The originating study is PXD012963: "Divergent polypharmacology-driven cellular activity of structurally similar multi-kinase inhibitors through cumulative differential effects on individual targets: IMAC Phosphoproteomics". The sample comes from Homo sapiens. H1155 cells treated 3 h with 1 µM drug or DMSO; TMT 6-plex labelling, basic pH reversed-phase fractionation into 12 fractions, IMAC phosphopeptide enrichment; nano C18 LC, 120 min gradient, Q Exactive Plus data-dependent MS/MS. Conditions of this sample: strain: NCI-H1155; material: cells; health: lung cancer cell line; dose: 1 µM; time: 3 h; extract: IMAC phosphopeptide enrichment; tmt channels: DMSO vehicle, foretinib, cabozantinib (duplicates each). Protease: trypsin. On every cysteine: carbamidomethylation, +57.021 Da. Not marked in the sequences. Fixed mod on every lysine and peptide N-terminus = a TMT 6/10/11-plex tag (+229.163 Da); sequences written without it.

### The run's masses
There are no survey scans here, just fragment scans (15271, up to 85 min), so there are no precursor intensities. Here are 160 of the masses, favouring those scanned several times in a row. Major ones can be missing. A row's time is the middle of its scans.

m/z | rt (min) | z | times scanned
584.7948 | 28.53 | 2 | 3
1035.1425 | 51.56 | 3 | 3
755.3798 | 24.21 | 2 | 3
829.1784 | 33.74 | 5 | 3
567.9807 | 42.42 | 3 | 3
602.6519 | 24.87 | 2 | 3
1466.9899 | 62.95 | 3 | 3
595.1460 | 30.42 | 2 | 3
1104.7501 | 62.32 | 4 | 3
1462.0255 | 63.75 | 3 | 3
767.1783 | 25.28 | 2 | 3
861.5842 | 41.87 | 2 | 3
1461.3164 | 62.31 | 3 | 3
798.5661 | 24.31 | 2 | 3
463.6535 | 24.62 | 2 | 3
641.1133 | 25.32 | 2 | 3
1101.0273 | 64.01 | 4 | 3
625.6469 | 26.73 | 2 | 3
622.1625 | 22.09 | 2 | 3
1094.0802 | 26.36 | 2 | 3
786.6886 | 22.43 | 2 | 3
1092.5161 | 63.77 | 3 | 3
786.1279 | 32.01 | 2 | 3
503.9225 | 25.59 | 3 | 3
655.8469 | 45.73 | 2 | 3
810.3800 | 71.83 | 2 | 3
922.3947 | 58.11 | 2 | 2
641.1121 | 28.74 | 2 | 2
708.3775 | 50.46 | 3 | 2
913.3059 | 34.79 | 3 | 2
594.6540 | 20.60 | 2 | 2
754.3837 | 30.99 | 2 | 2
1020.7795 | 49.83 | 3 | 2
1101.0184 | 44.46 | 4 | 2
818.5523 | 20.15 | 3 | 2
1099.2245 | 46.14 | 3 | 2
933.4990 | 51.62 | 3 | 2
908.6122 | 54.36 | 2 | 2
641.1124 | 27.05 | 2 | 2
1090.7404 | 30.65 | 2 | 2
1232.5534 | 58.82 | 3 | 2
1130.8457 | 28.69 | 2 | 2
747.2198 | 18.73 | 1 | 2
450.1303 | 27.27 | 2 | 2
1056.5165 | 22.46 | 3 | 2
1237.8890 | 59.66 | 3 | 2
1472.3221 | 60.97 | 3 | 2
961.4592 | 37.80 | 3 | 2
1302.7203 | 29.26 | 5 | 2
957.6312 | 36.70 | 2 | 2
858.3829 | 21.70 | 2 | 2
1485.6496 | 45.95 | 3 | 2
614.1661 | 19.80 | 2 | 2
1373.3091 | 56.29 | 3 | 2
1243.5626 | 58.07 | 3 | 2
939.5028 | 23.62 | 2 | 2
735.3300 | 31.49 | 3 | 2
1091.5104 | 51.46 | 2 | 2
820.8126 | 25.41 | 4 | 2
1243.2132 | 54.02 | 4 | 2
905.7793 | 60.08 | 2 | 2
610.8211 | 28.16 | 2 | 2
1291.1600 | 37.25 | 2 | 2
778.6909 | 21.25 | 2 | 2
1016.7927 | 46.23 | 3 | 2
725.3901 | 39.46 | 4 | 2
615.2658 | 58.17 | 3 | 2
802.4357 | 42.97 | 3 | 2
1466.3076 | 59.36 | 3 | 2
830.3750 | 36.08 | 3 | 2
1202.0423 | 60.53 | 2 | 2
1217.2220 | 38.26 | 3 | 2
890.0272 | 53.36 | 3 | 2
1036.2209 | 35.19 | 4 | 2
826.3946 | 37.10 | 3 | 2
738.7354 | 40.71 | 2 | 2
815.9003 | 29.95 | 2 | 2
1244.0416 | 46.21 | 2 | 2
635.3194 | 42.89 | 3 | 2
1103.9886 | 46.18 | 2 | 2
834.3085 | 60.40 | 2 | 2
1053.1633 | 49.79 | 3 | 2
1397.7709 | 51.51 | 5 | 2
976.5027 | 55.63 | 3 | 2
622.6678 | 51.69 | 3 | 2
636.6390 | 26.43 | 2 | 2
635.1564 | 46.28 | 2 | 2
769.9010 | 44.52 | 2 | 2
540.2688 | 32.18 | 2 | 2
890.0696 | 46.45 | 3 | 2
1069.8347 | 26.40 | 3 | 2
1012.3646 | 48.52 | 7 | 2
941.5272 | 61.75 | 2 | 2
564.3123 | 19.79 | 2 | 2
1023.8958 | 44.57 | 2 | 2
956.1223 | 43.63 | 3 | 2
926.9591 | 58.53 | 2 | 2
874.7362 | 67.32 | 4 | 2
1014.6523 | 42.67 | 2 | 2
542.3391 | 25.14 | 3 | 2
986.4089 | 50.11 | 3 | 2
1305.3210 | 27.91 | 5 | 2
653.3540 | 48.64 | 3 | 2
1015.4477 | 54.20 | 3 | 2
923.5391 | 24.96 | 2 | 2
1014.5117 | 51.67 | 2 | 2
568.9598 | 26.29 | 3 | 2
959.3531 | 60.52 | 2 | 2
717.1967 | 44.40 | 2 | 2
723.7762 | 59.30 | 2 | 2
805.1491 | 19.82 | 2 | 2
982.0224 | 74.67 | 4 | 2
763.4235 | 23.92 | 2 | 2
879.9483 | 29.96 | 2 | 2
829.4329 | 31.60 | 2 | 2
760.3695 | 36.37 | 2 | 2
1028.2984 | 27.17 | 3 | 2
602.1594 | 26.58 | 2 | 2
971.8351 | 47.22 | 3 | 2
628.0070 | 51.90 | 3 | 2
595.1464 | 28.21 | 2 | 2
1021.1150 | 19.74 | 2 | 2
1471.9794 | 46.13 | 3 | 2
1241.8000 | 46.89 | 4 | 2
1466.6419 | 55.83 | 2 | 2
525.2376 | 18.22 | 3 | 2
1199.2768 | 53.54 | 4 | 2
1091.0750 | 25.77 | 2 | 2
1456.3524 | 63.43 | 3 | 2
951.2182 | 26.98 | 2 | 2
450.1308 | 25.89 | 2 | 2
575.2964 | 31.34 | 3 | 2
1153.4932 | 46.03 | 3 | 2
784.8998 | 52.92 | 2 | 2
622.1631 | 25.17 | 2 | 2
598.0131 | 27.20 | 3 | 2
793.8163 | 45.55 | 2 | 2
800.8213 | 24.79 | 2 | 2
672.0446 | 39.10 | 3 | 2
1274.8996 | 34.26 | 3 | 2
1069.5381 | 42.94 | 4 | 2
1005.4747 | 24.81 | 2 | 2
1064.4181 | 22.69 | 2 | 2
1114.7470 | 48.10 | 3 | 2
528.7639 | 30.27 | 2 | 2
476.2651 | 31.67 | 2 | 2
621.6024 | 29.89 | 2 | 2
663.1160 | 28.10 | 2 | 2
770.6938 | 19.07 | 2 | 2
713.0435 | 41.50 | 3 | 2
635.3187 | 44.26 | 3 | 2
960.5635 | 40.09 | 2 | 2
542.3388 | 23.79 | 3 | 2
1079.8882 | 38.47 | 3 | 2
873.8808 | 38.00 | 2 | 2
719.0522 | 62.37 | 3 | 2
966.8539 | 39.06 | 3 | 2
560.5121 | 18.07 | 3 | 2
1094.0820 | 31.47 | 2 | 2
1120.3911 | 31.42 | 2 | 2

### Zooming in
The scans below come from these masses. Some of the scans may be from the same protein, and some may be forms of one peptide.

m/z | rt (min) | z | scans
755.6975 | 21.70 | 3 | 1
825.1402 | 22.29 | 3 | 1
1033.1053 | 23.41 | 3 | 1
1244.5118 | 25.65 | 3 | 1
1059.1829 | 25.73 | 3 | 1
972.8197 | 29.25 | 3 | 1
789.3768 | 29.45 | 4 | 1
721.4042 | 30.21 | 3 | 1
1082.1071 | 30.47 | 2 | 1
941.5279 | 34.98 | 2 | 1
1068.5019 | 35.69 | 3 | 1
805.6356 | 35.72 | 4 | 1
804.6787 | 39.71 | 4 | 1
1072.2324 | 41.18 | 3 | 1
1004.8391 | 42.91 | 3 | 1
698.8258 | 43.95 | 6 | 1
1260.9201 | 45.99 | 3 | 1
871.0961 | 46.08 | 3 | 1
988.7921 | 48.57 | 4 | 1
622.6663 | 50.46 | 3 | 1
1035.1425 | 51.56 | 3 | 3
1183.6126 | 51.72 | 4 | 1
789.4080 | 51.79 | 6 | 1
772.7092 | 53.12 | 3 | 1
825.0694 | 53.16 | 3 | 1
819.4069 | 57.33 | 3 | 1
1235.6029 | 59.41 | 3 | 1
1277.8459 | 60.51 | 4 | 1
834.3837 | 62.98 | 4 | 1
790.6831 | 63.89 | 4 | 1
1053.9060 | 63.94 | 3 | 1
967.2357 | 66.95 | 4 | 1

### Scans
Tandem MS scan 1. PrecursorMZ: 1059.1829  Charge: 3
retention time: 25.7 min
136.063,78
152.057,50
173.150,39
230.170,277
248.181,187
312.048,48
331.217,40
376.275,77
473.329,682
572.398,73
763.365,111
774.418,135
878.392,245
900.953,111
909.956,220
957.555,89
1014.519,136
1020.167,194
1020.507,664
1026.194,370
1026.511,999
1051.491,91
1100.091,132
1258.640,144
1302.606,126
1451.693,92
Matched peaks:
376.275: y1 +K
473.329: y2 +P
572.398: y3 +V
957.555: y6 +EQQ
1258.640: y9 +GED
331.217: b1 +T
763.365: b5
878.392: b6 +D
774.418: b11++
1100.091: y17-H3PO4++
909.956: b14-H3PO4++
1302.606: b21-H3PO4++
1026.194: precursor-H3PO4+++
230.170: cleaved tag
Peptide candidates:
1) TSETDDGVVGKS[Phospho]SDGEDEQQVPK at M+1, probability 50%
2) TSETDDGVVGKSS[Phospho]DGEDEQQVPK at M+1, probability 40%
The site of the modification is ambiguous.
From: Nuclear factor interleukin-3-regulated protein (NFIL3, Q16649)

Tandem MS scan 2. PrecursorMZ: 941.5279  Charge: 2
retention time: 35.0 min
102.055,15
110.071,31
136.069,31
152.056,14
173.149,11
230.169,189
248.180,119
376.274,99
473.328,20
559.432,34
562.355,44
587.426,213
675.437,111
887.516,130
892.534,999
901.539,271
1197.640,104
Matched peaks:
376.274: y1 +K
562.355: y2 +W
675.437: y3 +L
887.516: y5 +PD
587.426: b1 +K
1197.640: y9-H3PO4
559.432: a1
892.534: precursor-H3PO4++
230.169: cleaved tag
Peptide candidates:
1) KPSGS[Phospho]PDLWK, probability 80%
2) KPS[Phospho]GSPDLWK, probability 15%
The site of the modification is ambiguous.
From: Chromosome alignment-maintaining phosphoprotein 1 (CHAMP1, Q96JM3)

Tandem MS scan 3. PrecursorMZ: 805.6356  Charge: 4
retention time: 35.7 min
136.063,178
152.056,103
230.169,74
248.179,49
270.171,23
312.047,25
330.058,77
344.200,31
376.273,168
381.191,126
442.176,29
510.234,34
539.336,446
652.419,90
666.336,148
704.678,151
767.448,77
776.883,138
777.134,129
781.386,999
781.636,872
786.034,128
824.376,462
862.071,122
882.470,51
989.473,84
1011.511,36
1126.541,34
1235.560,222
Matched peaks:
376.273: y1 +K
539.336: y2 +Y
270.171: y2++
652.419: y3 +I
767.448: y4 +D
882.470: y5 +D
1011.511: y6 +E
1126.541: y7 +D
989.473: b11++
230.169: cleaved tag
Peptide candidates:
1) ERM[Oxidation]DEEQKLY[Phospho]TDDEDDIYK at M+1, probability 50%
2) ERM[Oxidation]DEEQKLYT[Phospho]DDEDDIYK at M+1, probability 40%
The site of the modification is ambiguous.
From: Secretogranin-2 (SCG2, P13521)

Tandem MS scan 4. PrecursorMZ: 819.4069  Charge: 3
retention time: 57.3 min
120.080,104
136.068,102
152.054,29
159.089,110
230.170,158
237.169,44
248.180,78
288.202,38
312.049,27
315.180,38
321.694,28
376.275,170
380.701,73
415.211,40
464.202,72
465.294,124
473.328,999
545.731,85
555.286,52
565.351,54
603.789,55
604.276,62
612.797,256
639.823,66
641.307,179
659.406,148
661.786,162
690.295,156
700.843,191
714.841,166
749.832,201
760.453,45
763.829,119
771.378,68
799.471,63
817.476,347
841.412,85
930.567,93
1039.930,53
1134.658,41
Matched peaks:
376.275: y1 +K
473.328: y2 +P
237.169: y2++
659.406: y3 +W
760.453: y4 +T
817.476: y5 +G
930.567: y6 +I
1134.658: y8 +GF
604.276: b8++
661.786: b9++ +D
690.295: b10++ +G
763.829: b11++ +F
321.694: y3-NH3++
799.471: y5-H2O
315.180: b4-H3PO4++
380.701: b5-H3PO4++
464.202: b6-H2O++
545.731: b7-H2O++
555.286: b8-H3PO4++
612.797: b9-H3PO4++
641.307: b10-H3PO4++
714.841: b11-H3PO4++
771.378: b12-H3PO4++
120.080: imm(F)
159.089: imm(W)
230.170: cleaved tag
Peptide candidates:
1) RSSS[Phospho]MSYVDGFIGTWPK, probability 45%
2) RSS[Phospho]SMSYVDGFIGTWPK, probability 30%
3) RS[Phospho]SSMSYVDGFIGTWPK, probability 25%
The site of the modification is ambiguous.
From: Calmodulin-regulated spectrin-associated protein 2 (CAMSAP2, Q08AD1)

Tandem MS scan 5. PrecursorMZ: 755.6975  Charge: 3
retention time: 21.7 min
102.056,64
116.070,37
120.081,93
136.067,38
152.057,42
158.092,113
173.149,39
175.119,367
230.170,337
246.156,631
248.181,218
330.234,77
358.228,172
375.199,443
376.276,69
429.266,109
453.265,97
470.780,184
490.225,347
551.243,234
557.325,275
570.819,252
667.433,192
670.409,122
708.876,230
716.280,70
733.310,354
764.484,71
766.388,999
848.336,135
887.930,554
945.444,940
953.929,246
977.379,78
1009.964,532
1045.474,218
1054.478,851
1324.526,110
Matched peaks:
175.119: y1 +R
246.156: y2 +A
375.199: y3 +E
490.225: y4 +D
733.310: y6 +QD
848.336: y7 +D
977.379: y8 +E
1324.526: y11 +AEF
953.929: y16++
358.228: b1 +Q
429.266: b2 +A
557.325: b3 +Q
670.409: b4 +L
470.780: b6++ +NR
570.819: b8++ +AE
708.876: b10++ +FE
766.388: b11++ +D
887.930: b13++ +QD
945.444: b14++ +D
1009.964: b15++ +E
1045.474: b16++ +A
158.092: y1-NH3
716.280: y6-NH3
330.234: a1
102.056: imm(E)
120.081: imm(F)
230.170: cleaved tag
Peptide candidates:
1) QAQLNRAEFEDQDDEAR at M+1, probability 99%
From: Ribosome biogenesis protein BMS1 homolog (BMS1, Q14692)

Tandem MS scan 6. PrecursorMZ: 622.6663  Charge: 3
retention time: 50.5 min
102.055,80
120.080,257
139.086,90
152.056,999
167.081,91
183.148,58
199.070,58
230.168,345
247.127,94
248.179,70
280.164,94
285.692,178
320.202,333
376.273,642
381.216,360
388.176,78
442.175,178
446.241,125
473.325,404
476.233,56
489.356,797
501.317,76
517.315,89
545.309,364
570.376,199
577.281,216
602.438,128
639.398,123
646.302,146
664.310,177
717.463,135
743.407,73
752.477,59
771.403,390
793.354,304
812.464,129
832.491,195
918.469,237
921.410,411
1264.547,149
Matched peaks:
376.273: y1 +K
489.356: y2 +L
602.438: y3 +I
717.463: y4 +D
832.491: y5 +D
476.233: b2 +DM
577.281: b3 +T
664.310: b4 +S
793.354: b5 +E
921.410: b6 +Q
1264.547: b9 +LDD
646.302: b4-H2O
102.055: imm(E)
230.168: cleaved tag
Peptide candidates:
1) DMTSEQLDDILK, probability 99%
From: Sodium/potassium-transporting ATPase subunit alpha-1 (ATP1A1, P05023)

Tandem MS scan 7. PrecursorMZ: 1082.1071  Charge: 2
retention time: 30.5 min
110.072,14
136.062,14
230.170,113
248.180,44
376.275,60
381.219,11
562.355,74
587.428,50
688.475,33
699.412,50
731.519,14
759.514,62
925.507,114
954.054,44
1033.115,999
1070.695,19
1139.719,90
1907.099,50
Matched peaks:
376.275: y1 +K
562.355: y2 +W
699.412: y3 +H
925.507: y5 +PE
587.428: b1 +K
688.475: b2 +T
759.514: b3 +A
1070.695: b6 +PTL
1139.719: b7-H3PO4
731.519: a3
110.072: imm(H)
230.170: cleaved tag
Peptide candidates:
1) KTAPTLS[Phospho]PEHWK at M+1, probability 99%
From: Chromosome alignment-maintaining phosphoprotein 1 (CHAMP1, Q96JM3)

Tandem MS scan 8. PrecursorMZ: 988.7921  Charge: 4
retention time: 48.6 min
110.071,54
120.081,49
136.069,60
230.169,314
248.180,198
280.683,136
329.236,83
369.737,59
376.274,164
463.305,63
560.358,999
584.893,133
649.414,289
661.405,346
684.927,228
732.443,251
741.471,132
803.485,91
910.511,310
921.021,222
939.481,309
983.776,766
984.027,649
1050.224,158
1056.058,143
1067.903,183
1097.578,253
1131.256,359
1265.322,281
Matched peaks:
376.274: y1 +K
463.305: y2 +S
560.358: y3 +P
280.683: y3++
661.405: y4 +T
732.443: y5 +A
803.485: y6 +A
1056.058: y17++
329.236: b1 +V
584.893: b6++
649.414: b7++ +E
684.927: b8++ +A
741.471: b9++ +I
921.021: b12++ +EDD
910.511: b18+++
1050.224: b23+++
1097.578: b25+++ +AA
1131.256: b26+++ +T
984.027: precursor-H2O++++
230.169: cleaved tag
Peptide candidates:
1) VLQQKLEAIEDDSVKETDSSSASAATPSK at M+1, probability 90%
From: Ubiquitin carboxyl-terminal hydrolase 14 (USP14, P54578)

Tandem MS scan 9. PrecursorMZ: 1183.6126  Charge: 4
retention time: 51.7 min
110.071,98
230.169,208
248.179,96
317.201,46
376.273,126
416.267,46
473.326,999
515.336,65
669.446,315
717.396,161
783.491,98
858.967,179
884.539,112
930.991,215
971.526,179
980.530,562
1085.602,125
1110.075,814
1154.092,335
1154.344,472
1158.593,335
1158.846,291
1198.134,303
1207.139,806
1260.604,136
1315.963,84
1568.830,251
Matched peaks:
376.273: y1 +K
473.326: y2 +P
669.446: y4 +PV
783.491: y5 +N
884.539: y6 +T
1568.830: y12
1110.075: y18++
317.201: b1 +S
416.267: b2 +V
515.336: b3 +V
717.396: b5 +SD
1260.604: b10
858.967: b12++ +VK
930.991: b14++ +GS
980.530: b15++ +V
1085.602: b17++ +PL
971.526: b15-H2O++
1207.139: b20-H3PO4++
110.071: imm(H)
230.169: cleaved tag
Peptide candidates:
1) SVVSDLEADDVKGSVPLSSS[Phospho]PPATHFPDETEITNPVPK at M+2, probability 80%
2) SVVSDLEADDVKGSVPLS[Phospho]SSPPATHFPDETEITNPVPK at M+2, probability 5%
The site of the modification is ambiguous.
From: DNA topoisomerase 2-alpha (TOP2A, P11388)

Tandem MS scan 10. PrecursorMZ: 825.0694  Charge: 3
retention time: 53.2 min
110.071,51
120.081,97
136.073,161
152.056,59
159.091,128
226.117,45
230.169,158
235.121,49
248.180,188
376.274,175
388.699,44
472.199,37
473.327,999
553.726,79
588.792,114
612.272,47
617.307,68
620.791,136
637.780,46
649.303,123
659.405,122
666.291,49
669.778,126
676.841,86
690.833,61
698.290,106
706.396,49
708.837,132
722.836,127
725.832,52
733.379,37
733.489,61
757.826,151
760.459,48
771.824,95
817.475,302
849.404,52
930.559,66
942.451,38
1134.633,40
Matched peaks:
376.274: y1 +K
473.327: y2 +P
659.405: y3 +W
760.459: y4 +T
817.475: y5 +G
930.559: y6 +I
1134.633: y8 +GF
612.272: b8++
669.778: b9++ +D
698.290: b10++ +G
771.824: b11++ +F
388.699: b5-H3PO4++
472.199: b6-H2O++
553.726: b7-H2O++
620.791: b9-H3PO4++
649.303: b10-H3PO4++
722.836: b11-H3PO4++
120.081: imm(F)
136.073: imm(Y)
159.091: imm(W)
230.169: cleaved tag
Peptide candidates:
1) RSSS[Phospho]M[Oxidation]SYVDGFIGTWPK at M+1, probability 30%
2) RSS[Phospho]SM[Oxidation]SYVDGFIGTWPK at M+1, probability 30%
3) RS[Phospho]SSM[Oxidation]SYVDGFIGTWPK at M+1, probability 30%
4) RSSSM[Oxidation]S[Phospho]YVDGFIGTWPK at M+1, probability 5%
The site of the modification is ambiguous.
From: Calmodulin-regulated spectrin-associated protein 2 (CAMSAP2, Q08AD1)

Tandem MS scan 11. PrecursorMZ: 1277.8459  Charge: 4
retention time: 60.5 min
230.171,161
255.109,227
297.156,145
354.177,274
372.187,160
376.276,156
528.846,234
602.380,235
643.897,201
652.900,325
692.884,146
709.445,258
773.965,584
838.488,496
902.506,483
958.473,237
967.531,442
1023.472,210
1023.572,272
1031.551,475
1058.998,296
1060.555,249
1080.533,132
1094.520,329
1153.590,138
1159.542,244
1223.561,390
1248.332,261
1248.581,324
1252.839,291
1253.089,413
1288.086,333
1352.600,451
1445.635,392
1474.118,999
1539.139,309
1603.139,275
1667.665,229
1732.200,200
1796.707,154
Matched peaks:
376.276: y1 +K
958.473: y13++
1159.542: y17++
1539.139: y24++
528.846: b6-H3PO4++
602.380: b7-H3PO4++
652.900: b8-H3PO4++
692.884: b8-H2O++
709.445: b9-H3PO4++
773.965: b10-H3PO4++
838.488: b11-H3PO4++
967.531: b13-H3PO4++
1060.555: b15-H3PO4++
1153.590: b17-H3PO4++
230.171: cleaved tag
Peptide candidates:
1) KISS[Phospho]LSFTLEEEEEGGEEEEEAAMYEEEMEREEITTK, probability 30%
2) KIS[Phospho]SLSFTLEEEEEGGEEEEEAAMYEEEMEREEITTK, probability 30%
3) KISSLS[Phospho]FTLEEEEEGGEEEEEAAMYEEEMEREEITTK, probability 30%
The site of the modification is ambiguous.
From: Protein FAM50A (FAM50A, Q14320)

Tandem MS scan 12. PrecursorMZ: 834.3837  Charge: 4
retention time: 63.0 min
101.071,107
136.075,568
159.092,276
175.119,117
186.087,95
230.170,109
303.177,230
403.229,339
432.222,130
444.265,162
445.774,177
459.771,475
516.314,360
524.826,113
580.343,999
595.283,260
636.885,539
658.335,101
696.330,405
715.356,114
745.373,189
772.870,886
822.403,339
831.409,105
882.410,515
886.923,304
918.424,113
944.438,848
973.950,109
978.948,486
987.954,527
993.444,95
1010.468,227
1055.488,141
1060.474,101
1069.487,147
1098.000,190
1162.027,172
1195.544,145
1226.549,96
Matched peaks:
175.119: y1 +R
303.177: y2 +Q
432.222: y3 +E
595.283: y4 +Y
696.330: y5 +T
882.410: y6 +W
1010.468: y7 +Q
1195.544: y9 +GQ
444.265: b2 +VD
745.373: b4 +WD
658.335: b8++
715.356: b9++ +N
772.870: b10++ +D
822.403: b11++ +V
886.923: b12++ +E
944.438: b13++ +D
987.954: b14++ +S
1069.487: b15++ +Y
1098.000: b16++ +G
1162.027: b17++ +Q
993.444: y7-NH3
978.948: b14-H2O++
1060.474: b15-H2O++
186.087: int(GQ)
101.071: imm(Q)
136.075: imm(Y)
159.092: imm(W)
230.170: cleaved tag
Peptide candidates:
1) VDWDDRWINDVEDSYGQQWTYEQR at M+2, probability 99%
From: Sodium/potassium-transporting ATPase subunit alpha-1 (ATP1A1, P05023)

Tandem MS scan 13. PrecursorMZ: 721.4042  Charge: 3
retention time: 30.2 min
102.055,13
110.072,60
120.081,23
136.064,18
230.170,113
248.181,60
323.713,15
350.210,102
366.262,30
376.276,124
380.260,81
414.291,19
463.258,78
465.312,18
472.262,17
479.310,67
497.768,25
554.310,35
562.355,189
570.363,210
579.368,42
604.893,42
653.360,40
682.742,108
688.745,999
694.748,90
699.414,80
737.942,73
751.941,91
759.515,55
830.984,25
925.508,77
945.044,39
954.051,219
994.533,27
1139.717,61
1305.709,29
Matched peaks:
376.276: y1 +K
562.355: y2 +W
699.414: y3 +H
350.210: y3++
925.508: y5 +PE
463.258: y5++
759.515: b3 +KTA
380.260: b3++
479.310: b5++ +PT
994.533: y6-H3PO4
497.768: y6-H3PO4++
554.310: y7-H3PO4++
1305.709: y9-H3PO4
653.360: y9-H3PO4++
1139.717: b7-H3PO4
570.363: b7-H3PO4++
751.941: b10-H3PO4++
688.745: precursor-H3PO4+++
102.055: imm(E)
110.072: imm(H)
230.170: cleaved tag
Peptide candidates:
1) KTAPTLS[Phospho]PEHWK, probability 99%
From: Chromosome alignment-maintaining phosphoprotein 1 (CHAMP1, Q96JM3)

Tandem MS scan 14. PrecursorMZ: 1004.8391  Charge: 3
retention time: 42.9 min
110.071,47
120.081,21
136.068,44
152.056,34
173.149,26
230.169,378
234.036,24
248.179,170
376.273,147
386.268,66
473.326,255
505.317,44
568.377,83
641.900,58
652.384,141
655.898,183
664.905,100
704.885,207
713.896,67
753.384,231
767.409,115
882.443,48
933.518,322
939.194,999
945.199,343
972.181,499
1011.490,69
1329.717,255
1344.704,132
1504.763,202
Matched peaks:
376.273: y1 +K
505.317: y2 +E
652.384: y3 +F
767.409: y4 +D
882.443: y5 +D
1011.490: y6 +E
1504.763: y11
386.268: b1 +R
753.384: b4 +LS[Phospho]S
568.377: b3-H3PO4
704.885: b9-H3PO4++
120.081: imm(F)
230.169: cleaved tag
Peptide candidates:
1) RLS[Phospho]SAS[Phospho]TGKPPLSVEDDFEK at M+2, probability 20%
2) RLS[Phospho]SASTGKPPLS[Phospho]VEDDFEK at M+2, probability 15%
3) RLS[Phospho]S[Phospho]ASTGKPPLSVEDDFEK at M+2, probability 10%
4) RLSS[Phospho]AS[Phospho]TGKPPLSVEDDFEK at M+2, probability 10%
The site of the modification is ambiguous.
From: Zinc finger CCCH domain-containing protein 11A (ZC3H11A, O75152) (or a close relative), if the peptide is right

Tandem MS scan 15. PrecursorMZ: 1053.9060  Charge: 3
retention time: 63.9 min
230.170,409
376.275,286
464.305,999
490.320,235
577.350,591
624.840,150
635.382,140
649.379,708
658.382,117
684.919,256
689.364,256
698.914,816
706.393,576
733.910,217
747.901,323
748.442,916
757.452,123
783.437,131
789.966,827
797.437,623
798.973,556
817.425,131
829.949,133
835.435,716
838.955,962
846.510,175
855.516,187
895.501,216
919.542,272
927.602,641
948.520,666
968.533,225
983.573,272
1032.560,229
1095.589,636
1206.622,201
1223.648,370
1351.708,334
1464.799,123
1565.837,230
Matched peaks:
376.275: y1 +K
490.320: y2 +N
577.350: y3 +S
706.393: y4 +E
835.435: y5 +E
948.520: y6 +L
1095.589: y7 +F
1223.648: y8 +Q
1351.708: y9 +Q
1464.799: y10 +L
1565.837: y11 +T
747.901: b10++
797.437: b11++ +V
968.533: b14++ +TLQ
1032.560: b15++ +Q
689.364: y4-NH3
817.425: y5-H2O
1206.622: y8-NH3
927.602: b5-H3PO4
464.305: b5-H3PO4++
624.840: b8-H2O++
649.379: b9-H3PO4++
698.914: b10-H3PO4++
748.442: b11-H3PO4++
798.973: b12-H3PO4++
838.955: b12-H2O++
855.516: b13-H3PO4++
895.501: b13-H2O++
919.542: b14-H3PO4++
983.573: b15-H3PO4++
230.170: cleaved tag
Peptide candidates:
1) IKTGS[Phospho]PGSEVVTLQQFLEESNK at M+1, probability 90%
2) IKT[Phospho]GSPGSEVVTLQQFLEESNK at M+1, probability 5%
The site of the modification is ambiguous.
From: Girdin (CCDC88A, Q3V6T2)

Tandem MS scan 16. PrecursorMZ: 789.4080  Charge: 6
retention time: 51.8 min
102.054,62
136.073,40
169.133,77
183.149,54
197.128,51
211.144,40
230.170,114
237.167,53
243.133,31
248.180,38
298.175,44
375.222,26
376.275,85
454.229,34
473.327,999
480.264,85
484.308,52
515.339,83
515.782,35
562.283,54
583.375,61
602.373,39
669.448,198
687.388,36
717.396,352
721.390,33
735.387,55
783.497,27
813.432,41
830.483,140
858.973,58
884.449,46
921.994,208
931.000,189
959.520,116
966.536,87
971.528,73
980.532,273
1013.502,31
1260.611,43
Matched peaks:
376.275: y1 +K
473.327: y2 +P
237.167: y2++
669.448: y4 +PV
783.497: y5 +N
515.339: b3 +SVV
602.373: b4 +S
717.396: b5 +D
830.483: b6 +L
959.520: b7 +E
1260.611: b10 +ADD
858.973: b12++ +VK
931.000: b14++ +GS
980.532: b15++ +V
921.994: b14-H2O++
971.528: b15-H2O++
169.133: int(VP-CO)
183.149: int(PL-CO)
197.128: int(VP)
211.144: int(PL)
243.133: int(LE)
298.175: int(PLS)
687.388: int(DDVK)
102.054: imm(E)
230.170: cleaved tag
Peptide candidates:
1) SVVSDLEADDVKGSVPLSSS[Phospho]PPATHFPDETEITNPVPK at M+2, probability 40%
2) SVVSDLEADDVKGSVPLSS[Phospho]SPPATHFPDETEITNPVPK at M+2, probability 10%
3) SVVSDLEADDVKGSVPLS[Phospho]SSPPATHFPDETEITNPVPK at M+2, probability 10%
4) SVVSDLEADDVKGS[Phospho]VPLSSSPPATHFPDETEITNPVPK at M+2, probability 10%
The site of the modification is ambiguous.
From: DNA topoisomerase 2-alpha (TOP2A, P11388), if the peptide is right

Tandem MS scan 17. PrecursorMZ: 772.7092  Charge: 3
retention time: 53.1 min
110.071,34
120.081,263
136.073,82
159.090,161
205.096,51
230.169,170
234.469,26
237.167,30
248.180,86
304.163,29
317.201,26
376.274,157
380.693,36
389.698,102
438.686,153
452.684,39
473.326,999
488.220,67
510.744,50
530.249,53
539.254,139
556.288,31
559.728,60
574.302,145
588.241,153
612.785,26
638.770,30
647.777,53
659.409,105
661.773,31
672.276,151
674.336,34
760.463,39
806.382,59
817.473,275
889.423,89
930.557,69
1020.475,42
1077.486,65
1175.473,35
Matched peaks:
376.274: y1 +K
473.326: y2 +P
237.167: y2++
659.409: y3 +W
817.473: y5 +GT
930.557: y6 +I
317.201: b1 +S
574.302: b4-CH4SO
1175.473: b9-CH4SO
205.096: int(GF)
120.081: imm(F)
136.073: imm(Y)
159.090: imm(W)
230.169: cleaved tag
Peptide candidates:
1) SSSM[Oxidation]S[Phospho]YVDGFIGTWPK, probability 35%
2) SSSM[Oxidation]SY[Phospho]VDGFIGTWPK, probability 20%
3) SSS[Phospho]M[Oxidation]SYVDGFIGTWPK, probability 15%
4) SS[Phospho]SM[Oxidation]SYVDGFIGTWPK, probability 15%
The site of the modification is ambiguous.
From: Calmodulin-regulated spectrin-associated protein 2 (CAMSAP2, Q08AD1)

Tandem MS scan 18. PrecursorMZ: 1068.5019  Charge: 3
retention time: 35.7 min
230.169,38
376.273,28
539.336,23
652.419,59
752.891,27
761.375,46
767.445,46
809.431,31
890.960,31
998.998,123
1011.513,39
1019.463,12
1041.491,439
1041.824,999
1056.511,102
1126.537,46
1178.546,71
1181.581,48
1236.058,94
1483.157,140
Matched peaks:
376.273: y1 +K
539.336: y2 +Y
652.419: y3 +I
767.445: y4 +D
1011.513: y6 +ED
1126.537: y7 +D
761.375: b4
1019.463: b6 +EE
752.891: b8++ +QK
809.431: b9++ +L
890.960: b10++ +Y
230.169: cleaved tag
Peptide candidates:
1) ERMDEEQKLYT[Phospho]DDEDDIYK at M+1, probability 80%
2) ERMDEEQKLY[Phospho]TDDEDDIYK at M+1, probability 15%
The site of the modification is ambiguous.
From: Secretogranin-2 (SCG2, P13521)

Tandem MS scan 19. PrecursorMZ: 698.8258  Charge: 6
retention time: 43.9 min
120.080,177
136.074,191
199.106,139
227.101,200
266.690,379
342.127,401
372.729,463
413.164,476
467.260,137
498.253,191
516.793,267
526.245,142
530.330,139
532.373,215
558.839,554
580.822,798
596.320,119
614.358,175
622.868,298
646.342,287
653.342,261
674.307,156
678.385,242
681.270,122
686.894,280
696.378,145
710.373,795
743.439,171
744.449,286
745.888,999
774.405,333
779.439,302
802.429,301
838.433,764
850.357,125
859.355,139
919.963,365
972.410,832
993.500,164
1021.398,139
Matched peaks:
532.373: y2 +KR
266.690: y2++
744.449: y4 +PD
372.729: y4++
674.307: y9++
1021.398: y15++
681.270: y15+++
779.439: b5
467.260: b7++ +PG
516.793: b8++ +V
580.822: b9++ +Q
646.342: b10++ +M
710.373: b11++ +Q
745.888: b12++ +A
802.429: b13++ +I
972.410: y15-H3PO4++
199.106: int(PE-CO)
227.101: int(PE)
Peptide candidates:
1) MLPHAPGVQMQAIP[Oxidation]EDAIPEES[Phospho]GDEDEDDPDKR at M+2, probability 80%
2) MLPHAPGVQM[Oxidation]QAIPEDAIPEES[Phospho]GDEDEDDPDKR at M+2, probability 5%
The site of the modification is ambiguous.
From: Histone deacetylase 1 (HDAC1, Q13547)

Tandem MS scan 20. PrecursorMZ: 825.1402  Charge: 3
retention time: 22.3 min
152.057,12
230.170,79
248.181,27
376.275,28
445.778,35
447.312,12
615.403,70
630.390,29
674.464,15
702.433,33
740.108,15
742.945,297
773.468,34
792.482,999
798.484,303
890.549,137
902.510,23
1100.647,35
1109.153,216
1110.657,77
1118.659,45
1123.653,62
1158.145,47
Matched peaks:
376.275: y1 +K
447.312: y2 +A
615.403: y4 +PA
702.433: y5 +S
773.468: y6 +A
902.510: y7 +E
630.390: y8++ +K
742.945: y10++ +PQ
674.464: b2 +SK
890.549: b4-H3PO4
445.778: b4-H3PO4++
230.170: cleaved tag
Peptide candidates:
1) SKFS[Phospho]PQKEASPAAK at M+1, probability 98%
From: E3 ubiquitin-protein ligase RAD18 (RAD18, Q9NS91)

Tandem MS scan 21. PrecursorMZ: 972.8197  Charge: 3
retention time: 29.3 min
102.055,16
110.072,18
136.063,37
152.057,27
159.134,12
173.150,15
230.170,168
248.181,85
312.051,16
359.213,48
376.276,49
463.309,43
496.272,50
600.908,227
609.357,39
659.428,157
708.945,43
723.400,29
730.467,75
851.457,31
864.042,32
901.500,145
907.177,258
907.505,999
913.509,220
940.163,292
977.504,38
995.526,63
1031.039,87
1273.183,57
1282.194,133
Matched peaks:
376.276: y1 +K
463.309: y2 +S
659.428: y4 +PV
730.467: y5 +A
600.908: y7++ +KL
708.945: y9++ +TD
359.213: b1 +E
496.272: b2 +H
609.357: b3 +L
723.400: b4 +N
851.457: b5 +Q
977.504: b7-H3PO4
102.055: imm(E)
110.072: imm(H)
230.170: cleaved tag
Peptide candidates:
1) EHLNQGS[Phospho]S[Phospho]QETDKLAPVSK at M+1, probability 80%
2) EHLNQGSS[Phospho]QET[Phospho]DKLAPVSK at M+1, probability 10%
3) EHLNQGS[Phospho]SQET[Phospho]DKLAPVSK at M+1, probability 5%
The site of the modification is ambiguous.
From: Secretogranin-2 (SCG2, P13521)

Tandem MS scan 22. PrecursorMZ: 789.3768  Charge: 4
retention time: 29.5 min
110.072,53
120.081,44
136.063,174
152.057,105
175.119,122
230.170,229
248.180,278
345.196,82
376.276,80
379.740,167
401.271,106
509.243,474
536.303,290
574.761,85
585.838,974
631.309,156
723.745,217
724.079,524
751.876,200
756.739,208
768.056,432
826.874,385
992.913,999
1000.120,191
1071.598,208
Matched peaks:
175.119: y1 +R
379.740: y4++ +PKE
1071.598: y7 +PSE
536.303: y7++
585.838: y8++ +V
751.876: y11++ +CGD
345.196: b1 +D
509.243: b7++
574.761: b8++ +M
631.309: b9++ +I
826.874: b12++ +FED
992.913: b15++ +CGD
120.081: imm(F)
230.170: cleaved tag
Peptide candidates:
1) DSAQRDDMIFEDCGDVPSEPKER, probability 90%
From: Sodium/potassium-transporting ATPase subunit beta-1 (ATP1B1, P05026)

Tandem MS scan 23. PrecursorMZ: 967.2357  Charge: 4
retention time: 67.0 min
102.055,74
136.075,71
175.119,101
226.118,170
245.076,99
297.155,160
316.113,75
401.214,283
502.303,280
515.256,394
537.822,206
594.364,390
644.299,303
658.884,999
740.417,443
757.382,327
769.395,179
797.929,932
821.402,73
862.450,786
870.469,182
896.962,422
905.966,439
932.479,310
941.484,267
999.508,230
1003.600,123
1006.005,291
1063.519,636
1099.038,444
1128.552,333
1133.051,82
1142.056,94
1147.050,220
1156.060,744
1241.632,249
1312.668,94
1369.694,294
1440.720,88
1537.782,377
Matched peaks:
175.119: y1 +R
401.214: y3 +PE
515.256: y4 +N
644.299: y5 +E
757.382: y6 +L
870.469: y7 +I
999.508: y8 +E
1128.552: y9 +E
1241.632: y10 +L
1312.668: y11 +A
1369.694: y12 +G
1440.720: y13 +A
1003.600: b5
502.303: b5++
537.822: b6++ +A
594.364: b7++ +L
658.884: b8++ +E
740.417: b9++ +Y
797.929: b10++ +D
862.450: b11++ +E
905.966: b12++ +S
941.484: b13++ +A
1006.005: b14++ +E
1063.519: b15++ +D
1099.038: b16++ +A
1156.060: b17++ +N
896.962: b12-H2O++
932.479: b13-H2O++
1147.050: b17-H2O++
245.076: int(DE)
316.113: int(AED)
102.055: imm(E)
136.075: imm(Y)
Peptide candidates:
1) KMAVDALEYDESAEDANP[Oxidation]AGALEEILENPER at M+2, probability 99%
From: Transcription elongation factor SPT6 (SUPT6H, Q7KZ85)

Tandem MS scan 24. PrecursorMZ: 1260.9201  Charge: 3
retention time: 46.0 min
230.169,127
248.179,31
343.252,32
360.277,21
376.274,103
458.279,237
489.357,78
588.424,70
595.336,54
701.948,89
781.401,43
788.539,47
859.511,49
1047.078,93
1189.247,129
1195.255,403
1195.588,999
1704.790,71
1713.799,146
Matched peaks:
376.274: y1 +K
489.357: y2 +L
588.424: y3 +V
788.539: y5 +SI
701.948: y8++ +KQE
859.511: y10++ +WE
1047.078: y14++
343.252: b1 +L
458.279: b2 +D
595.336: b3 +H
781.401: b5 +GE
230.169: cleaved tag
Peptide candidates:
1) LDHGEES[Phospho]N[Deamidated]ES[Phospho]AESSSNWEKQESIVLK, probability 20%
2) LDHGEES[Phospho]NES[Phospho]AESSSN[Deamidated]WEKQESIVLK, probability 15%
3) LDHGEES[Phospho]NES[Phospho]AESSSNWEKQESIVLK at M+1, probability 15%
4) LDHGEES[Phospho]NESAES[Phospho]SSNWEKQESIVLK at M+1, probability 5%
From: SWI/SNF-related matrix-associated actin-dependent regulator of chromatin subfamily A containing DEAD/H box 1 (SMARCAD1, Q9H4L7), if the peptide is right

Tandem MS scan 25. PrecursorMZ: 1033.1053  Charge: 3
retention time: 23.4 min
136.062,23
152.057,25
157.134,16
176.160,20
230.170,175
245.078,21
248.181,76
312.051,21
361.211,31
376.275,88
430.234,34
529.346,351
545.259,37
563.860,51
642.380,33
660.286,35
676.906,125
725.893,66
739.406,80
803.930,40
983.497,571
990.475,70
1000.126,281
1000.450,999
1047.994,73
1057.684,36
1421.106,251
Matched peaks:
376.275: y1 +K
642.380: y3 +HE
739.406: y8++
803.930: y9++ +E
990.475: y12++ +DEE
1047.994: y13++ +D
361.211: b1 +M
430.234: b2-H3PO4
545.259: b3-H3PO4
660.286: b4-H3PO4
1000.126: precursor-H3PO4+++
230.170: cleaved tag
Peptide candidates:
1) MS[Phospho]DDEDDDEEEYGKEEHEK at M+1, probability 99%
From: Transcription elongation factor SPT6 (SUPT6H, Q7KZ85)

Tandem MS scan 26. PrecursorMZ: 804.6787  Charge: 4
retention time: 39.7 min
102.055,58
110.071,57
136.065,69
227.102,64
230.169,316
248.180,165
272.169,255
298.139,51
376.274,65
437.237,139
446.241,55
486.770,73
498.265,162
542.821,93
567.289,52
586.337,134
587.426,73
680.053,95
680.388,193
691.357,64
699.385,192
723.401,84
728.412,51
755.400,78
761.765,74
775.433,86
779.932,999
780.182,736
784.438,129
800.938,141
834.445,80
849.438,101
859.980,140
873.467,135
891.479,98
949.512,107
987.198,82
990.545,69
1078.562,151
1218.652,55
Matched peaks:
272.169: y2 +PR
498.265: y4 +PE
587.426: b1 +K
542.821: b6++
586.337: b7++ +S
699.385: b9++ +PE
680.053: b12+++ +PWK
567.289: y5-H3PO4
834.445: y8-H3PO4
1078.562: y10-H3PO4
859.980: y13-H3PO4++
102.055: imm(E)
230.169: cleaved tag
680.388: b12+++ isotope
Peptide candidates:
1) KPSPSESPEPWKPFPAVS[Phospho]PEPR at M+2, probability 90%
From: Chromosome alignment-maintaining phosphoprotein 1 (CHAMP1, Q96JM3)

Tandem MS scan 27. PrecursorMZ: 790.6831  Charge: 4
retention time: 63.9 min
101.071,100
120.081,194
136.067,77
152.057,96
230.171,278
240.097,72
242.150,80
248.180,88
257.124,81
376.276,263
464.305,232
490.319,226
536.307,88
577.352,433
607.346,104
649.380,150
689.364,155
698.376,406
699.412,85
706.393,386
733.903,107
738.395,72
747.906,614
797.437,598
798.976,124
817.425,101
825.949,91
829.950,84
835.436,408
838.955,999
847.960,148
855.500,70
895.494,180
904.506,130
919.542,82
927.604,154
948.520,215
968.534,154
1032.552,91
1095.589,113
Matched peaks:
376.276: y1 +K
490.319: y2 +N
577.352: y3 +S
706.393: y4 +E
835.436: y5 +E
948.520: y6 +L
1095.589: y7 +F
747.906: b10++
797.437: b11++ +V
847.960: b12++ +T
904.506: b13++ +L
968.534: b14++ +Q
1032.552: b15++ +Q
689.364: y4-NH3
817.425: y5-H2O
927.604: b5-H3PO4
464.305: b5-H3PO4++
649.380: b9-H3PO4++
798.976: b12-H3PO4++
838.955: b12-H2O++
895.494: b13-H2O++
919.542: b14-H3PO4++
242.150: int(LQ)
257.124: int(QQ)
101.071: imm(Q)
120.081: imm(F)
230.171: cleaved tag
Peptide candidates:
1) IKTGS[Phospho]PGSEVVTLQQFLEESNK at M+1, probability 90%
2) IKT[Phospho]GSPGSEVVTLQQFLEESNK at M+1, probability 10%
The site of the modification is ambiguous.
From: Girdin (CCDC88A, Q3V6T2)

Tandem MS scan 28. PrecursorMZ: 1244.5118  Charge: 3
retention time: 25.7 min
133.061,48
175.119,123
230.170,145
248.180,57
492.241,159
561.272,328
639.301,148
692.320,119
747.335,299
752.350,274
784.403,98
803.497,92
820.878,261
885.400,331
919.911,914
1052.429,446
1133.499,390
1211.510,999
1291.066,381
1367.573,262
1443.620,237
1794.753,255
Matched peaks:
175.119: y1 +R
492.241: y4 +STE
692.320: y6 +AE
1052.429: y9 +ACE
1367.573: y12 +ISD
1794.753: y16
561.272: b3 +SED
747.335: b5 +AD
639.301: b9++
752.350: b11++ +PE
820.878: b12++ +H
885.400: b13++ +E
1443.620: y25-H3PO4++
919.911: b14-H3PO4++
1133.499: b18-H3PO4++
1291.066: b21-H3PO4++
230.170: cleaved tag
Peptide candidates:
1) SEDADRCTLPEHES[Phospho]PSQDISDACEAESTER at M+1, probability 90%
From: Leucine-rich repeat flightless-interacting protein 1 (LRRFIP1, Q32MZ4)

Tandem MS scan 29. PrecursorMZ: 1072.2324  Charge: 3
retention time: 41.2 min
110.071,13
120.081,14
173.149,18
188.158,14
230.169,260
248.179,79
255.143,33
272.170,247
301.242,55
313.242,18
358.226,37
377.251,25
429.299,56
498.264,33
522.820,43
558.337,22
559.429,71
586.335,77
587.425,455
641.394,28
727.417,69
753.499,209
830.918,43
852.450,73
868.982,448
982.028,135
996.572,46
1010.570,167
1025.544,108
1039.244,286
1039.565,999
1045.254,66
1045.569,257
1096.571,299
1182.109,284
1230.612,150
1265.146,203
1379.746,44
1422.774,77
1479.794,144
Matched peaks:
272.170: y2 +PR
498.264: y4 +PE
852.450: y8
1096.571: y10 +PF
727.417: y11++ +K
868.982: y13++ +PW
982.028: y15++ +PE
1025.544: y16++ +S
1182.109: y19++ +PSE
587.425: b1 +K
255.143: y2-NH3
1265.146: y21-H3PO4++
753.499: b3-H3PO4
377.251: b3-H3PO4++
1379.746: b9-H3PO4
1010.570: b12-H3PO4++
1422.774: b20-H3PO4++
559.429: a1
1039.244: precursor-H3PO4+++
641.394: int(PWK)
120.081: imm(F)
230.169: cleaved tag
Peptide candidates:
1) KPS[Phospho]PSESPEPWKPFPAVSPEPR at M+1, probability 90%
From: Chromosome alignment-maintaining phosphoprotein 1 (CHAMP1, Q96JM3)

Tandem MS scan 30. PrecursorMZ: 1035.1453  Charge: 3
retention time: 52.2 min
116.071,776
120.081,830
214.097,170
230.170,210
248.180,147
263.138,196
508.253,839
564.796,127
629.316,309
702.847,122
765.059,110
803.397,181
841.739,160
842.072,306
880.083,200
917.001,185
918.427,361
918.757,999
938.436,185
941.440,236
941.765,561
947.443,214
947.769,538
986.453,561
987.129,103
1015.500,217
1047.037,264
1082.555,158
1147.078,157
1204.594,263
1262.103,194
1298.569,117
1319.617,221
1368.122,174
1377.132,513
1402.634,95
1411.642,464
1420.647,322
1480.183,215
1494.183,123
Matched peaks:
116.071: y1 +P
263.138: y2 +F
1015.500: b6
508.253: b6++
564.796: b7++ +L
629.316: b8++ +E
702.847: b9++ +F
917.001: b11++ +AK
1047.037: b13++ +EM
1082.555: b14++ +A
1147.078: b15++ +E
1204.594: b16++ +D
1262.103: b17++ +D
1319.617: b18++ +D
1377.132: b19++ +D
1420.647: b20++ +S
1494.183: b21++ +F
1368.122: b19-H2O++
1411.642: b20-H2O++
120.081: imm(F)
230.170: cleaved tag
Peptide candidates:
1) EREQQDLEFAKEMAEDDDDSFP at M+1, probability 99%
From: 26S proteasome non-ATPase regulatory subunit 3 (PSMD3, O43242)

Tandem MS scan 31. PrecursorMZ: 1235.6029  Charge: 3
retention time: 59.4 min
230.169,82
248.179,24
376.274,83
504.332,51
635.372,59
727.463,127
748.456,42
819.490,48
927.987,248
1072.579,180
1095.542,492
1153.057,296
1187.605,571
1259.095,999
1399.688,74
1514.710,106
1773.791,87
Matched peaks:
376.274: y1 +K
504.332: y2 +Q
635.372: y3 +M
748.456: y4 +L
819.490: y5 +A
927.987: y14++
1095.542: y17++ +YGD
1153.057: y18++ +D
1259.095: y20++ +PD
727.463: b4
1072.579: b7 +ETD
1187.605: b8 +D
1399.688: b10 +PD
1514.710: b11 +D
230.169: cleaved tag
Peptide candidates:
1) IRLDETDDPDDYGDRESGCSFVLALMQK at M+1, probability 90%
From: Calpain-1 catalytic subunit (CAPN1, P07384)

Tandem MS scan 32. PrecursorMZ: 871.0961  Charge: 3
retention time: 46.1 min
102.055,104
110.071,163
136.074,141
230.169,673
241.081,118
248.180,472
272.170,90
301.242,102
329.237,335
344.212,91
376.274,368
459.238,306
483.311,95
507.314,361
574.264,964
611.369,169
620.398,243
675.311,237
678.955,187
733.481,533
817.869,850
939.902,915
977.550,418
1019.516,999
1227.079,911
Matched peaks:
376.274: y1 +K
507.314: y2 +M
620.398: y3 +L
733.481: y4 +L
977.550: y6 +ED
1019.516: y14++
344.212: b1 +N
459.238: b2 +D
574.264: b3 +D
675.311: b4 +T
817.869: b11++
939.902: b13++ +ED
102.055: imm(E)
136.074: imm(Y)
230.169: cleaved tag
Peptide candidates:
1) NDDTPNRQYWDEDLLMK, probability 99%
From: Secretogranin-2 (SCG2, P13521)

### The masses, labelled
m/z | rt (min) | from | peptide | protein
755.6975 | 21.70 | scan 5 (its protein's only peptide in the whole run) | QAQLNRAEFEDQDDEAR at M+1 | BMS1 (rests on one peptide)
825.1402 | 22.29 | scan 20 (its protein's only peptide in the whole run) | SKFS[Phospho]PQKEASPAAK at M+1 | RAD18 (rests on one peptide)
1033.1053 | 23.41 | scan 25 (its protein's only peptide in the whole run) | MS[Phospho]DDEDDDEEEYGKEEHEK at M+1 | SUPT6H (rests on one peptide)
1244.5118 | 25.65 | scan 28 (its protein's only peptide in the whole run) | SEDADRCTLPEHES[Phospho]PSQDISDACEAESTER at M+1 | LRRFIP1 (rests on one peptide)
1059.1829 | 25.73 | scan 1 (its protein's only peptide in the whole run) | TSETDDGVVGKS[Phospho]SDGEDEQQVPK at M+1 (site uncertain) | NFIL3 (rests on one peptide)
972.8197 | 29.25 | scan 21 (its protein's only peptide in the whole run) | EHLNQGS[Phospho]S[Phospho]QETDKLAPVSK at M+1 (site uncertain) | SCG2 (rests on one peptide)
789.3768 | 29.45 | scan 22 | DSAQRDDMIFEDCGDVPSEPKER | ATP1B1
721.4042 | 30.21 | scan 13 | KTAPTLS[Phospho]PEHWK | CHAMP1
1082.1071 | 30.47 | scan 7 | KTAPTLS[Phospho]PEHWK at M+1 | CHAMP1
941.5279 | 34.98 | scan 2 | KPSGS[Phospho]PDLWK (site uncertain) | CHAMP1
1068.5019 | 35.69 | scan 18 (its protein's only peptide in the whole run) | ERMDEEQKLYT[Phospho]DDEDDIYK at M+1 (site uncertain) | SCG2 (rests on one peptide)
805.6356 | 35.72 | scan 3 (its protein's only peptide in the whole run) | ERM[Oxidation]DEEQKLY[Phospho]TDDEDDIYK at M+1 (site uncertain) | SCG2 (rests on one peptide)
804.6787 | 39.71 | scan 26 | KPSPSESPEPWKPFPAVS[Phospho]PEPR at M+2 | CHAMP1
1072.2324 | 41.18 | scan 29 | KPS[Phospho]PSESPEPWKPFPAVSPEPR at M+1 | CHAMP1
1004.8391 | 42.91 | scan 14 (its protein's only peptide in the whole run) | RLS[Phospho]SAS[Phospho]TGKPPLSVEDDFEK at M+2 (only a guess) | ZC3H11A (or a close relative), if the peptide is right (rests on one peptide)
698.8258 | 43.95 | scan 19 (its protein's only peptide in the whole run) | MLPHAPGVQMQAIP[Oxidation]EDAIPEES[Phospho]GDEDEDDPDKR at M+2 (site uncertain) | HDAC1 (rests on one peptide)
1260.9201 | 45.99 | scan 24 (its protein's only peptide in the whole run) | LDHGEES[Phospho]N[Deamidated]ES[Phospho]AESSSNWEKQESIVLK (only a guess) | SMARCAD1, if the peptide is right (rests on one peptide)
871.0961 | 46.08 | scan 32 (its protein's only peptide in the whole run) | NDDTPNRQYWDEDLLMK | SCG2 (rests on one peptide)
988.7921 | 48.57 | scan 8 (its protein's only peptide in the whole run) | VLQQKLEAIEDDSVKETDSSSASAATPSK at M+1 | USP14 (rests on one peptide)
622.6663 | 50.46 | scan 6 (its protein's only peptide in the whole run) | DMTSEQLDDILK | ATP1A1 (rests on one peptide)
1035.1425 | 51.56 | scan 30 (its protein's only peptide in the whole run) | EREQQDLEFAKEMAEDDDDSFP at M+1 | PSMD3 (rests on one peptide)
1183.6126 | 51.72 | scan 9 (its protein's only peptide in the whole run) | SVVSDLEADDVKGSVPLSSS[Phospho]PPATHFPDETEITNPVPK at M+2 (site uncertain) | TOP2A (rests on one peptide)
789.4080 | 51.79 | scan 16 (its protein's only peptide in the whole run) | SVVSDLEADDVKGSVPLSSS[Phospho]PPATHFPDETEITNPVPK at M+2 (only a guess) | TOP2A, if the peptide is right (rests on one peptide)
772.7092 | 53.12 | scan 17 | SSSM[Oxidation]S[Phospho]YVDGFIGTWPK (site uncertain) | CAMSAP2
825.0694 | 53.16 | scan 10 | RSSS[Phospho]M[Oxidation]SYVDGFIGTWPK at M+1 (site uncertain) | CAMSAP2
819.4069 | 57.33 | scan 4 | RSSS[Phospho]MSYVDGFIGTWPK (site uncertain) | CAMSAP2
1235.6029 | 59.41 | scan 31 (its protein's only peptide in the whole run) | IRLDETDDPDDYGDRESGCSFVLALMQK at M+1 | CAPN1 (rests on one peptide)
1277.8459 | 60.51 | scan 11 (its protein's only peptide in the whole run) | KISS[Phospho]LSFTLEEEEEGGEEEEEAAMYEEEMEREEITTK (site uncertain) | FAM50A (rests on one peptide)
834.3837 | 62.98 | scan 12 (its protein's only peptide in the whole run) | VDWDDRWINDVEDSYGQQWTYEQR at M+2 | ATP1A1 (rests on one peptide)
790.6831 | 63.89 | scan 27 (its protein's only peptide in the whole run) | IKTGS[Phospho]PGSEVVTLQQFLEESNK at M+1 (site uncertain) | CCDC88A (rests on one peptide)
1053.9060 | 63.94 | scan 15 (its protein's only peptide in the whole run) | IKTGS[Phospho]PGSEVVTLQQFLEESNK at M+1 (site uncertain) | CCDC88A (rests on one peptide)
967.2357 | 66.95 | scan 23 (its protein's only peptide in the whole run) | KMAVDALEYDESAEDANP[Oxidation]AGALEEILENPER at M+2 | SUPT6H (rests on one peptide)

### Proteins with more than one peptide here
- Scans 2, 7, 13, 26 and 29: 3 peptides of Chromosome alignment-maintaining phosphoprotein 1 (CHAMP1, Q96JM3). These scans cover residues 280-301, 399-410 and 441-450 of its 812 residues.
- Scans 3, 18, 21 and 32: 3 peptides of Secretogranin-2 (SCG2, P13521). These scans cover residues 217-235, 549-567 and 576-592 of its 617 residues.
- Scans 4, 10 and 17: 2 peptides of Calmodulin-regulated spectrin-associated protein 2 (CAMSAP2, Q08AD1). These scans cover residues 413-429 of its 1489 residues.
- Scans 6 and 12: 2 peptides of Sodium/potassium-transporting ATPase subunit alpha-1 (ATP1A1, P05023). These scans cover residues 672-683 and 888-911 of its 1023 residues.
- Scans 23 and 25: 2 peptides of Transcription elongation factor SPT6 (SUPT6H, Q7KZ85). These scans cover residues 124-142 and 1068-1098 of its 1726 residues.